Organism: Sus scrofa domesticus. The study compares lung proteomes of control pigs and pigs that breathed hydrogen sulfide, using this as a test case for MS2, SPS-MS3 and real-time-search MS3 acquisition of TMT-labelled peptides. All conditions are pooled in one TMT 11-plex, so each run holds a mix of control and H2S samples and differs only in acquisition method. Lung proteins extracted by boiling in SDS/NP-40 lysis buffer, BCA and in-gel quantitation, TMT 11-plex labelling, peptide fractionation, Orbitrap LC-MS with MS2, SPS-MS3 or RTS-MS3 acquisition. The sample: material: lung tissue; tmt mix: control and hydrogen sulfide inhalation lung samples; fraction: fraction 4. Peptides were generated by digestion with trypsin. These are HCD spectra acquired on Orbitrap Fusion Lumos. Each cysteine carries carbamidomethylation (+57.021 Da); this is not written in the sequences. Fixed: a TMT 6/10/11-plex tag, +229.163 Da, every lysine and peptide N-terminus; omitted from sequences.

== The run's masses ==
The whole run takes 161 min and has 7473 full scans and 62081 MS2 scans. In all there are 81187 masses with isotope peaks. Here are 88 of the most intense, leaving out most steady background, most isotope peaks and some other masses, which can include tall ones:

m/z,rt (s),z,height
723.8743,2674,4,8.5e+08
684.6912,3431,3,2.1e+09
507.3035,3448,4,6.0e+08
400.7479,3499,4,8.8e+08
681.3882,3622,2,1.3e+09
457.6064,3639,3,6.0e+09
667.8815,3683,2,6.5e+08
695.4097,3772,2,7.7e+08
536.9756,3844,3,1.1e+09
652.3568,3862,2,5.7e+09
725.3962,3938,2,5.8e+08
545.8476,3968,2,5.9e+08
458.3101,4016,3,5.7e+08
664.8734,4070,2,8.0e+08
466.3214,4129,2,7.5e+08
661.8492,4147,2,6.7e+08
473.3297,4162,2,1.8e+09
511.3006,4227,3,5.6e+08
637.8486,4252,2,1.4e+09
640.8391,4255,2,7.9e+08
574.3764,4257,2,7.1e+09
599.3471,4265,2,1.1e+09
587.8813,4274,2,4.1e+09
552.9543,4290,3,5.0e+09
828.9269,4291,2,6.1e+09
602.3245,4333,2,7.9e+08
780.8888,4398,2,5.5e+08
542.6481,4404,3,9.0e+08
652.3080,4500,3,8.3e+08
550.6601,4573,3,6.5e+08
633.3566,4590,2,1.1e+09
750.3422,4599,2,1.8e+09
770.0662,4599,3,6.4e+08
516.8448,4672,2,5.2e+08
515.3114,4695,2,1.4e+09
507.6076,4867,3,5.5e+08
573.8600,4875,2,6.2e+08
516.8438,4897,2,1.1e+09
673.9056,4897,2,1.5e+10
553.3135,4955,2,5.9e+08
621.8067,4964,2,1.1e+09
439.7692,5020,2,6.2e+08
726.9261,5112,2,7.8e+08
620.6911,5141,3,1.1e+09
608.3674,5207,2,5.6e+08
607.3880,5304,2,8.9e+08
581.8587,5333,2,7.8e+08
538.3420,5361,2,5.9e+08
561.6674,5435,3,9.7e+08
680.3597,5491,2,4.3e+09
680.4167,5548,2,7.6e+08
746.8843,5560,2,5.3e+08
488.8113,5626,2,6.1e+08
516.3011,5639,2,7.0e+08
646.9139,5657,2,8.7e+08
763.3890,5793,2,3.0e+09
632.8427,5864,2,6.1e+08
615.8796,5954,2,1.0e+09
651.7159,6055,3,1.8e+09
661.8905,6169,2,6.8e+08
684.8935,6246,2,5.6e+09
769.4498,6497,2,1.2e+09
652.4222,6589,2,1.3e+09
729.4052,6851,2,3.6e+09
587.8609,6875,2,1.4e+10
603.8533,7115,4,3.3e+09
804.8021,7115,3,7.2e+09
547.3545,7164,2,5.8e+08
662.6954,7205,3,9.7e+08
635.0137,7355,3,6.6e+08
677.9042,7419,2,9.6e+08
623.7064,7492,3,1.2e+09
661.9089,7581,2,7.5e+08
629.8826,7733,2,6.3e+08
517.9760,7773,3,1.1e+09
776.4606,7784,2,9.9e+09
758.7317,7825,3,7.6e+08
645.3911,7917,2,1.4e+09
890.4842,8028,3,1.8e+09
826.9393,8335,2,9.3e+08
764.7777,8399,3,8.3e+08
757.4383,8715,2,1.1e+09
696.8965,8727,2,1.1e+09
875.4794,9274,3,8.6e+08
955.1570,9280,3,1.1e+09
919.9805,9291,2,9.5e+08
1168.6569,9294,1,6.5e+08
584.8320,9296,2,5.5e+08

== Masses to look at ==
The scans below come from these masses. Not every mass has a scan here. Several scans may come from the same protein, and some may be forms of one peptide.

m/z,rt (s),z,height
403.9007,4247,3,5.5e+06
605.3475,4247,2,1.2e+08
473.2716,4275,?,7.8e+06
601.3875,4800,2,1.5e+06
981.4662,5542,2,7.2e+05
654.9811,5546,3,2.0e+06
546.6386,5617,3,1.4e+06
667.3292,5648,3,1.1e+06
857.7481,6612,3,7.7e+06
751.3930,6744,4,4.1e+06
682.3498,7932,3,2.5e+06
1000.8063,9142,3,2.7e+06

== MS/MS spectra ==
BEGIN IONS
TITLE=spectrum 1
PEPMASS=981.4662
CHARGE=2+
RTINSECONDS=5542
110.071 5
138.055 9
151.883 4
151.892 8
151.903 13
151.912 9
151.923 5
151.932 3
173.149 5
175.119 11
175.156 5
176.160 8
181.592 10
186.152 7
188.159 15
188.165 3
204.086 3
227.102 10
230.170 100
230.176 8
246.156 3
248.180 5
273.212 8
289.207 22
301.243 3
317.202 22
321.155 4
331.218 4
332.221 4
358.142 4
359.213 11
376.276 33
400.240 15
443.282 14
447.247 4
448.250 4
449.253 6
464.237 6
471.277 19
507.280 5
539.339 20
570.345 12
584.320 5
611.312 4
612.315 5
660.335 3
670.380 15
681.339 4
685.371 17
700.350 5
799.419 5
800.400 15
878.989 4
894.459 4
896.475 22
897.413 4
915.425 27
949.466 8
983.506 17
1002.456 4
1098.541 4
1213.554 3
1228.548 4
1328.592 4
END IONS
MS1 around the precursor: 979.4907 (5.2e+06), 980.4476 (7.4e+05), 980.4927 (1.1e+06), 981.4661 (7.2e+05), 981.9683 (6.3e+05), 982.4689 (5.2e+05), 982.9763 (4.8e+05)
Ranked matches:
1. SM[+15.9949]AVDDDSPEMYK, confident
Source protein: Nexilin (NEXN, A0A4X1UPZ9)
Marked peaks:
- 230.170: intact tag
- 376.276: y(1)
- 915.425: b(7)-CH4SO
- 289.207: a(1)
- 896.475: y(5)
- 317.202: b(1)
- 539.339: y(2)
- 471.277: b(3)-CH4SO
- 685.371: b(5)-CH4SO
- 983.506: y(6)
- 800.400: b(6)-CH4SO
- 400.240: b(2)-CH4SO
- 670.380: y(3)
- 570.345: b(4)-CH4SO
- 949.466: precursor-CH4SO^2
- 464.237: b(2)
- 507.280: a(3)
- 799.419: y(4)
- 1002.456: b(8)-CH4SO
- 1228.548: b(10)-CH4SO
- 1098.541: y(7)
- 358.142: int. PEM
- 1328.592: y(9)
- 1213.554: y(8)

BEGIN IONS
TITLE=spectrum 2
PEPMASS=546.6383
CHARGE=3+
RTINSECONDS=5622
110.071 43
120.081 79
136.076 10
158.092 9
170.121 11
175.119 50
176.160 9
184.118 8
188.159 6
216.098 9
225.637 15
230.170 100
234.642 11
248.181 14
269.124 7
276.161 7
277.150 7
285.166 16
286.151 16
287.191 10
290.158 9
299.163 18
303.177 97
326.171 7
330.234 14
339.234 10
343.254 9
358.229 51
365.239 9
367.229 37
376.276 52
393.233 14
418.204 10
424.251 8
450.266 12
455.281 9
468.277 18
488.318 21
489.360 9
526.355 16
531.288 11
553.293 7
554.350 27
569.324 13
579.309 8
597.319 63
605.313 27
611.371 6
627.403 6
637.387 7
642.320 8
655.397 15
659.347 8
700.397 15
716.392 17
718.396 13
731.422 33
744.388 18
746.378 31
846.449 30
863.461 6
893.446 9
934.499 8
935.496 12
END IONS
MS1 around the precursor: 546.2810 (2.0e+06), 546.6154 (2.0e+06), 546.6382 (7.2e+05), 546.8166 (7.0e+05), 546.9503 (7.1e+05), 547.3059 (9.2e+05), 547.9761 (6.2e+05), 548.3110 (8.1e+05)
Ranked matches:
1. GAPVTHN[+0.9840]GCLLLR, confident
Source protein: Ras-interacting protein 1 (A0A8D1BWY4)
Marked peaks:
- 230.170: intact tag
- 358.229: b(2)
- 175.119: y(1)
- 110.071: imm H
- 731.422: y(6)
- 846.449: y(7)
- 554.350: b(4)
- 526.355: a(4)
- 655.397: b(5)
- 330.234: a(2)
- 287.191: b(1)
- 455.281: b(3)
- 158.092: y(1)-NH3
- 637.387: b(5)-H2O
- 627.403: a(5)

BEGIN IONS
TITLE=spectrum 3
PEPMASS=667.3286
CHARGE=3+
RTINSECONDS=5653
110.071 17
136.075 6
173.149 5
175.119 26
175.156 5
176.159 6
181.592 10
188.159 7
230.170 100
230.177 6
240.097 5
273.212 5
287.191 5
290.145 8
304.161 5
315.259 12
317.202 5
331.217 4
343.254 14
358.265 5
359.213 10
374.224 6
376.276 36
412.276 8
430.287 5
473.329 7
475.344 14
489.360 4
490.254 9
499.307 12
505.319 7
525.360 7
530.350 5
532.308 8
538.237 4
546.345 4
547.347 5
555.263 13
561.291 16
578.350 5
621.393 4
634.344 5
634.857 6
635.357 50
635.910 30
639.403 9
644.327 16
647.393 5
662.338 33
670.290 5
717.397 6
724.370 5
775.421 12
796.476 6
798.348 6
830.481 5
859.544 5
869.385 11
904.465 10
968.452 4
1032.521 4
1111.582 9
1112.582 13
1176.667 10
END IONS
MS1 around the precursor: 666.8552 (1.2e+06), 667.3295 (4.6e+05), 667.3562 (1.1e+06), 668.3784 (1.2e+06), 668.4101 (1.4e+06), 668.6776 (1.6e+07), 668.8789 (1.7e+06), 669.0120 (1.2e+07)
Ranked matches:
1. EMATIEQVAQDNHER, confident
Source protein: Centriolin (LOC102166678, A0A4X1URE9)
Marked peaks:
- 230.170: intact tag
- 662.338: b(4)
- 175.119: y(1)
- 110.071: imm H
- 644.327: b(4)-H2O
- 561.291: b(3)
- 555.263: y(4)
- 775.421: b(5)
- 869.385: y(7)
- 359.213: b(1)
- 904.465: b(6)
- 490.254: b(2)
- 798.348: y(6)
- 670.290: y(5)
- 304.161: y(2)
- 634.344: a(4)
- 1032.521: b(7)
- 538.237: y(4)-NH3
- 968.452: y(8)
- 331.217: a(1)

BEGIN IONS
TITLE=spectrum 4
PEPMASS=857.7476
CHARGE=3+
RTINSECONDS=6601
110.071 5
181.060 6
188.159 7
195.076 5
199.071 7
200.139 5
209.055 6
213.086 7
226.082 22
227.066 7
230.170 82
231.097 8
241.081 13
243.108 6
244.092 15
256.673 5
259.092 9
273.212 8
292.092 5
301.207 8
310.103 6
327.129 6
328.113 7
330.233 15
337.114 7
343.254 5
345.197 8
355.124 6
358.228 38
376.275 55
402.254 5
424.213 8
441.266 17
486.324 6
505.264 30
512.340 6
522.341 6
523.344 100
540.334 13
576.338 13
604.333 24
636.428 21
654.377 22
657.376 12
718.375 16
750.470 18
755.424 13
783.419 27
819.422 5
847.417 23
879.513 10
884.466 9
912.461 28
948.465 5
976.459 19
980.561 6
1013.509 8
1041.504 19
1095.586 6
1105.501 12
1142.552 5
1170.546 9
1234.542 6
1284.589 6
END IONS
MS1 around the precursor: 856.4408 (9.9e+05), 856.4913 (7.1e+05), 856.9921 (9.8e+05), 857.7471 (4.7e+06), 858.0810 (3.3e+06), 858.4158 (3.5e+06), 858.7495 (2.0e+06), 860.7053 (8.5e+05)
Ranked matches:
1. QM[+15.9949]VNEEEENQDTENIFK, confident
Source protein: Nexilin (NEXN, A0A4X1UPZ9)
Marked peaks:
- 523.344: y(2)
- 230.170: intact tag
- 376.275: y(1)
- 358.228: b(1)
- 505.264: b(2)
- 912.461: b(6)-CH4SO
- 783.419: b(5)-CH4SO
- 604.333: b(3)
- 847.417: b(5)
- 226.082: int. NE-H2O
- 654.377: b(4)-CH4SO
- 636.428: y(3)
- 1041.504: b(7)-CH4SO
- 976.459: b(6)
- 750.470: y(4)
- 441.266: b(2)-CH4SO
- 718.375: b(4)
- 330.233: a(1)
- 244.092: int. NE
- 540.334: b(3)-CH4SO
- 241.081: int. EE-H2O
- 576.338: a(3)
- 1105.501: b(7)
- 879.513: y(5)
- 1170.546: b(8)-CH4SO
- 259.092: int. EE
- 231.097: int. TE
- 213.086: int. TE-H2O
- 980.561: y(6)
- 1095.586: y(7)
- 1234.542: b(8)
- 1284.589: b(9)-CH4SO
- 243.108: int. NQ
- 948.465: a(6)
- 819.422: a(5)

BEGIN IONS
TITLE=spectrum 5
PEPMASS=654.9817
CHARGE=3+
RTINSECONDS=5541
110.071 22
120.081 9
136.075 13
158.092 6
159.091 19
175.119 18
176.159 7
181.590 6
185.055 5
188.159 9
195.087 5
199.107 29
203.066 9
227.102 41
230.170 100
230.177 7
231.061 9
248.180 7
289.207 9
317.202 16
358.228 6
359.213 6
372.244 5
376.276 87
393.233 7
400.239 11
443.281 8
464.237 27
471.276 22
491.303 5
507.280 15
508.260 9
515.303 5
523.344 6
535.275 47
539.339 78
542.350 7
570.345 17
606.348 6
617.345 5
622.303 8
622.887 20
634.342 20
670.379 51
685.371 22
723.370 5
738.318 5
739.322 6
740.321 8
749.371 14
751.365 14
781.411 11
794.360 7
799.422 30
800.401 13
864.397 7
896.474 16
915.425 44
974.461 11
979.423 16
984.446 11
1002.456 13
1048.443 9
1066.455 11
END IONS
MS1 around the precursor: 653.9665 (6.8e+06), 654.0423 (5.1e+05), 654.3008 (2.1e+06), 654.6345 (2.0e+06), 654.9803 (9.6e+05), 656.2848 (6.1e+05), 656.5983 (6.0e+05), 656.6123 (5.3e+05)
Ranked matches:
1. SM[+15.9949]AVDDDSPEMYK via the M+1 peak, confident
Source protein: Nexilin (NEXN, A0A4X1UPZ9)
Marked peaks:
- 230.170: intact tag
- 376.276: y(1)
- 539.339: y(2)
- 670.379: y(3)
- 535.275: b(3)
- 915.425: b(7)-CH4SO
- 227.102: int. PE
- 799.422: y(4)
- 199.107: int. PE-CO
- 464.237: b(2)
- 471.276: b(3)-CH4SO
- 685.371: b(5)-CH4SO
- 634.342: b(4)
- 570.345: b(4)-CH4SO
- 896.474: y(5)
- 317.202: b(1)
- 979.423: b(7)
- 507.280: a(3)
- 749.371: b(5)
- 800.401: b(6)-CH4SO
- 136.075: imm Y
- 1002.456: b(8)-CH4SO
- 781.411: y(4)-H2O
- 1066.455: b(8)
- 400.239: b(2)-CH4SO
- 289.207: a(1)
- 1048.443: b(8)-H2O
- 231.061: int. DD
- 203.066: int. DS
- 864.397: b(6)
- 606.348: a(4)
- 185.055: int. DS-H2O

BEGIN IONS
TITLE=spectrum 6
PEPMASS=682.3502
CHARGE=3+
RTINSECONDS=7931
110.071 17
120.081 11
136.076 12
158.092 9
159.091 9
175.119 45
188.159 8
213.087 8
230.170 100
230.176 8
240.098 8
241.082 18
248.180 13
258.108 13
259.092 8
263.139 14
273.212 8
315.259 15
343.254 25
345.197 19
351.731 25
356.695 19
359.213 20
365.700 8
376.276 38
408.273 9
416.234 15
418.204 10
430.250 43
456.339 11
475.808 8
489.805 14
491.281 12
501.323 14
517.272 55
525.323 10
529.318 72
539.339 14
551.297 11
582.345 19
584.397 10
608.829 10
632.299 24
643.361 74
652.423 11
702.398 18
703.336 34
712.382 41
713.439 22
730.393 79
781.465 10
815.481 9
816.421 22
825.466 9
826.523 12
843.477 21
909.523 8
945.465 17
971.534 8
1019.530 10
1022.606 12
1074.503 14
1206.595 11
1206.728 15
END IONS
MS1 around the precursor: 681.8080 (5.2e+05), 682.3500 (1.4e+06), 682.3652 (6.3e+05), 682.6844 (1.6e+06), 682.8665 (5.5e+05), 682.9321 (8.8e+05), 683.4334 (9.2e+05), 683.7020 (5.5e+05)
Ranked matches:
1. EAVNSLQEELADVQDR, confident
Source protein: Centriolin (LOC102166678, A0A4X1URE9)
Marked peaks:
- 230.170: intact tag
- 730.393: b(5)
- 643.361: b(4)
- 529.318: b(3)
- 517.272: y(4)
- 175.119: y(1)
- 430.250: b(2)
- 712.382: b(5)-H2O
- 703.336: y(6)
- 632.299: y(5)
- 816.421: y(7)
- 843.477: b(6)
- 359.213: b(1)
- 702.398: a(5)
- 241.082: int. EE-H2O
- 945.465: y(8)
- 1074.503: y(9)
- 501.323: a(3)
- 258.108: int. QE
- 418.204: y(3)
- 825.466: b(6)-H2O
- 815.481: a(6)
- 158.092: y(1)-NH3
- 240.098: int. QE-H2O
- 971.534: b(7)
- 259.092: int. EE
Looks chimeric with: LLQELYK, 2+, precursor 682.93. Ions: y(1) 376.276, b(2) 456.339, y(2) 539.339, b(3) 584.397, y(3) 652.423, b(4) 713.439, y(4) 781.465, b(5) 826.523, y(5) 909.523, y(6) 1022.606

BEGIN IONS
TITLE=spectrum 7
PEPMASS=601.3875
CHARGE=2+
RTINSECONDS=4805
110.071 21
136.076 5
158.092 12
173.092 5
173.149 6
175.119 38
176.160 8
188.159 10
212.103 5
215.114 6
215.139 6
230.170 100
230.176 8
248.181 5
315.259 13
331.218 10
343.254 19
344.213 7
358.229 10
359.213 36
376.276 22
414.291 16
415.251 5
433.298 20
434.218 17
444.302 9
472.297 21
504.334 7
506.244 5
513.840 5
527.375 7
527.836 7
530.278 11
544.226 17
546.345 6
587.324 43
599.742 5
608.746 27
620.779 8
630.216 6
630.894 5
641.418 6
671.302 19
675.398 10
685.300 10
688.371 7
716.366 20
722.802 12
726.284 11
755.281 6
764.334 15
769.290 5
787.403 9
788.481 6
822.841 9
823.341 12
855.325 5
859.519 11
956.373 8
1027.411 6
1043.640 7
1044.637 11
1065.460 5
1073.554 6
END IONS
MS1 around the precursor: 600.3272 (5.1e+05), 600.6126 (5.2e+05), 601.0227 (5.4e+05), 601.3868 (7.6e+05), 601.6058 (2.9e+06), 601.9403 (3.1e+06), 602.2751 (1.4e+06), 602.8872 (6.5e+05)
Ranked matches:
1. LALNQGK, confident
Source protein: Kinesin light chain (KLC2, A0A5G2RH00)
Marked peaks:
- 230.170: intact tag
- 376.276: y(1)
- 433.298: y(2)
- 343.254: b(1)
- 414.291: b(2)
- 315.259: a(1)
- 859.519: y(6)
- 675.398: y(4)
- 527.375: b(3)
- 788.481: y(5)
- 641.418: b(4)

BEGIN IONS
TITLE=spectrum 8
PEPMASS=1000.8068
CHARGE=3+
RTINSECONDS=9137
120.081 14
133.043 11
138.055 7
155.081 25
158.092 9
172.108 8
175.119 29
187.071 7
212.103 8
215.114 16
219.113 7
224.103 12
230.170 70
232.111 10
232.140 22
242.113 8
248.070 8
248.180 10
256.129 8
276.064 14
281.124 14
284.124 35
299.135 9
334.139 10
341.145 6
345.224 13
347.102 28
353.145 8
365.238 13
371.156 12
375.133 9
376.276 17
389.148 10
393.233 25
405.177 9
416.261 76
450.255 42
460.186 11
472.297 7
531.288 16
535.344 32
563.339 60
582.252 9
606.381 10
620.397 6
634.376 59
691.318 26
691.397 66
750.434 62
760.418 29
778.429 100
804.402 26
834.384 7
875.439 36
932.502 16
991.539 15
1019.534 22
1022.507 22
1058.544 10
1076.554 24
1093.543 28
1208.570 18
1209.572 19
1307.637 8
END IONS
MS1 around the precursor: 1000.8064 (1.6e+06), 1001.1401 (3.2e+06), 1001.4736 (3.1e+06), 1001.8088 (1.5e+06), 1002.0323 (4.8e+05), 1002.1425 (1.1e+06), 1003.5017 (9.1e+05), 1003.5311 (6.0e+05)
Ranked matches:
1. YGLAGSPGSGPGESSCVDAFALCDALGR, confident
Source protein: Ras-interacting protein 1 (A0A8D1BWY4)
Marked peaks:
- 778.429: b(6)
- 416.261: y(4)
- 230.170: intact tag
- 691.397: b(5)
- 750.434: a(6)
- 563.339: b(3)
- 634.376: b(4)
- 450.255: b(2)
- 875.439: y(8)
- 284.124: int. PGE
- 535.344: a(3)
- 175.119: y(1)
- 760.418: b(6)-H2O
- 347.102: int. CDA
- 1093.543: y(10)
- 691.318: y(6)
- 804.402: y(7)
- 155.081: int. PG
- 393.233: b(1)
- 1076.554: b(10)
- 1019.534: b(9)
- 232.140: y(2)
- 1022.507: y(9)
- 1209.572: y(11) iso1
- 1208.570: y(11)
- 932.502: b(8)
- 215.114: y(2)-NH3
- 531.288: y(5)
- 991.539: a(9)
- 276.064: int. CD
- 120.081: imm F
- 365.238: a(1)
- 345.224: y(3)
- 371.156: int. PGES
- 224.103: int. GSP-H2O
- 133.043: imm C(cam)
- 460.186: int. ALCD
- 334.139: int. DAF
- 606.381: a(4)
- 389.148: int. LCD
- 1058.544: b(10)-H2O
- 375.133: int. CVD
- 158.092: y(1)-NH3
- 405.177: int. DAFA
- 299.135: int. GSPG
- 242.113: int. GSP
- 248.070: int. SC
- 212.103: int. GPG
- 1307.637: y(12)
- 219.113: int. AF
- 187.071: int. GE
- 341.145: int. GPGE

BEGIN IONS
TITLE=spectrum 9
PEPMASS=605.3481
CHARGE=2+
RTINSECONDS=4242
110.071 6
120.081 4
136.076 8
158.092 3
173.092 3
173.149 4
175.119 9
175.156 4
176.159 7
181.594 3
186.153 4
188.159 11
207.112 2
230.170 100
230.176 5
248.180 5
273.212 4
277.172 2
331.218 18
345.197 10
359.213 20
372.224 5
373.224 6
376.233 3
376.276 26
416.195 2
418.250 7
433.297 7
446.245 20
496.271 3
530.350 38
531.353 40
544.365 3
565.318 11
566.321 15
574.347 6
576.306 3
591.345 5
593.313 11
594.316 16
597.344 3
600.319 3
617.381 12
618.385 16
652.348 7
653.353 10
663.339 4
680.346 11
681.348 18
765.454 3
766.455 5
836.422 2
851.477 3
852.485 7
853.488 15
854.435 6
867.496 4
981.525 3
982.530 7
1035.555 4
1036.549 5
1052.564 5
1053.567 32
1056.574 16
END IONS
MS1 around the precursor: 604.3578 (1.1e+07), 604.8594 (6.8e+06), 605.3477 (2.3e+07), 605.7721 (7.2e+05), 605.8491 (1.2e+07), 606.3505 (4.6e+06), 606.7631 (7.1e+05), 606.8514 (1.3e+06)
Ranked matches:
1. ESFSPGK, confident
Source protein: Nexilin (NEXN, A0A4X1UPZ9)
Marked peaks:
- 230.170: intact tag
- 530.350: y(3)
- 376.276: y(1)
- 359.213: b(1)
- 446.245: b(2)
- 331.218: a(1)
- 617.381: y(4)
- 593.313: b(3)
- 565.318: a(3)
- 680.346: b(4)
- 652.348: a(4)
- 418.250: a(2)
- 433.297: y(2)
- 120.081: imm F
- 851.477: y(6)

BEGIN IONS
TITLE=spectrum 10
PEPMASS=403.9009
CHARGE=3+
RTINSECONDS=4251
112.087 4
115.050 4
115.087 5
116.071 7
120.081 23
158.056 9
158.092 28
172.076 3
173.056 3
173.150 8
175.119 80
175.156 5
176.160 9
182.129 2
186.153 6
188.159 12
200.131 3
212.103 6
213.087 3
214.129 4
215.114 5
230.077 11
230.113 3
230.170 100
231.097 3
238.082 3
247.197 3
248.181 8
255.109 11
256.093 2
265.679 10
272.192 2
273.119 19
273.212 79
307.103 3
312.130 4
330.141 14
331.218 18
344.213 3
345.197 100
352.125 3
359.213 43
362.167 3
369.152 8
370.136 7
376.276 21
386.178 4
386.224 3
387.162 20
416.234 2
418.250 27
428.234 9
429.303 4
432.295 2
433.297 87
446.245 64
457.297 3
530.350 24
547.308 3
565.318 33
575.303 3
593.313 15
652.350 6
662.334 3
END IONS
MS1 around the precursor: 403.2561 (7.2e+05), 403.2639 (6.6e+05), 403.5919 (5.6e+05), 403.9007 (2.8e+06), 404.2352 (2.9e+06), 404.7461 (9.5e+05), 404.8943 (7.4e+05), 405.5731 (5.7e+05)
The same neutral mass as scan 9, at another charge and at about the same time. Shared peaks include scan 9's b(1), b(2), b(3), y(1), y(2) and y(3).
Ranked matches:
1. ESFSPGK, probable
Source protein: Nexilin (NEXN, A0A4X1UPZ9)
Marked peaks:
- 230.170: intact tag
- 433.297: y(2)
- 446.245: b(2)
- 359.213: b(1)
- 565.318: a(3)
- 418.250: a(2)
- 530.350: y(3)
- 120.081: imm F
- 376.276: y(1)
- 331.218: a(1)
- 593.313: b(3)
- 265.679: y(3)^2
- 428.234: b(2)-H2O
- 662.334: b(4)-H2O
- 575.303: b(3)-H2O

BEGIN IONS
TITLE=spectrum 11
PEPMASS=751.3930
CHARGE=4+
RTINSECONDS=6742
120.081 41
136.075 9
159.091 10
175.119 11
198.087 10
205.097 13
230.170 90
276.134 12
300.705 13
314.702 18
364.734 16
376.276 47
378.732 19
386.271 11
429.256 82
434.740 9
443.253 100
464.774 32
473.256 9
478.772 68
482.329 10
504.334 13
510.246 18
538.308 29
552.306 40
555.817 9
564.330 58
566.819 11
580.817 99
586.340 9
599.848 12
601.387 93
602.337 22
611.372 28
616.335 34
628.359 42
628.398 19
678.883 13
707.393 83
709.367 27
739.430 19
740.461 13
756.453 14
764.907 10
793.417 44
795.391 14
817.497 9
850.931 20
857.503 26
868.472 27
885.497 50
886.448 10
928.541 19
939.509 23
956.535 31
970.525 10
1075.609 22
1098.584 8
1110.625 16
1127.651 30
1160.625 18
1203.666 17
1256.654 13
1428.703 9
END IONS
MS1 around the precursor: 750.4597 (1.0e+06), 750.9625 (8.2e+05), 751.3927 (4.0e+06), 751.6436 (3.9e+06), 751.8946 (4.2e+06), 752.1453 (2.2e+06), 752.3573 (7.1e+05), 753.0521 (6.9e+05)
Ranked matches:
1. RLEQEAFGAADGDGTGAPSWRPQK, confident
Source protein: Ras-interacting protein 1 (A0A8D1BWY4)
Marked peaks:
- 443.253: b(5)^2
- 580.817: b(8)^2
- 601.387: y(3)
- 230.170: intact tag
- 707.393: y(11)^2
- 478.772: b(6)^2
- 564.330: y(7)^2
- 885.497: b(5)
- 376.276: y(1)
- 793.417: y(13)^2
- 628.359: y(9)^2
- 120.081: imm F
- 552.306: b(7)^2
- 616.335: b(9)^2
- 956.535: b(6)
- 1127.651: y(7)
- 611.372: b(3)-NH3
- 868.472: b(5)-NH3
- 709.367: b(11)^2
- 857.503: a(5)
- 939.509: b(6)-NH3
- 850.931: y(14)^2
- 739.430: b(4)-NH3
- 378.732: b(4)^2
- 928.541: a(6)
- 628.398: b(3)
- 1160.625: b(8)
- 314.702: b(3)^2
- 1110.625: y(7)-NH3
- 795.391: b(13)^2
- 756.453: b(4)
- 678.883: y(10)^2
- 205.097: int. FG
- 740.461: y(4)-NH3
- 504.334: y(2)
- 599.848: y(8)^2
- 276.134: int. AFG
- 386.271: b(1)
- 886.448: y(15)^2
- 764.907: y(12)^2
- 482.329: b(2)-NH3
- 159.091: imm W
- 555.817: y(7)-NH3^2
- 434.740: b(5)-NH3^2

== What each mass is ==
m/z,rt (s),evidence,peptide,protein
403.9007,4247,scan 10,ESFSPGK,NEXN
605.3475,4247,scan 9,ESFSPGK,NEXN
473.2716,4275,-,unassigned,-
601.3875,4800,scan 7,LALNQGK,KLC2
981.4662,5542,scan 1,SM[+15.9949]AVDDDSPEMYK,NEXN
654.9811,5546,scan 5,SM[+15.9949]AVDDDSPEMYK via the M+1 peak,NEXN
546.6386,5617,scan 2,GAPVTHN[+0.9840]GCLLLR,Ras-interacting protein 1 (A0A8D1BWY4)
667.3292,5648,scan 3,EMATIEQVAQDNHER,Centriolin (A0A4X1URE9)
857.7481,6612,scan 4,QM[+15.9949]VNEEEENQDTENIFK,NEXN
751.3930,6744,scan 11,RLEQEAFGAADGDGTGAPSWRPQK,Ras-interacting protein 1 (A0A8D1BWY4)
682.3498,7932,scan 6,EAVNSLQEELADVQDR,Centriolin (A0A4X1URE9)
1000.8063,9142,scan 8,YGLAGSPGSGPGESSCVDAFALCDALGR,Ras-interacting protein 1 (A0A8D1BWY4)

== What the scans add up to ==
- Scans 1, 4, 5, 9 and 10: 3 peptides of Nexilin (NEXN, A0A4X1UPZ9). These scans cover residues 280-286, 327-343 and 390-402 of its 716 residues.
- Scans 2, 8 and 11: 3 peptides of Ras-interacting protein 1 (A0A8D1BWY4). These scans cover residues 183-210, 262-285 and 455-467 of its 963 residues.
- Scans 3 and 6: 2 peptides of Centriolin (LOC102166678, A0A4X1URE9). These scans cover residues 1882-1897 and 2122-2136 of its 2357 residues.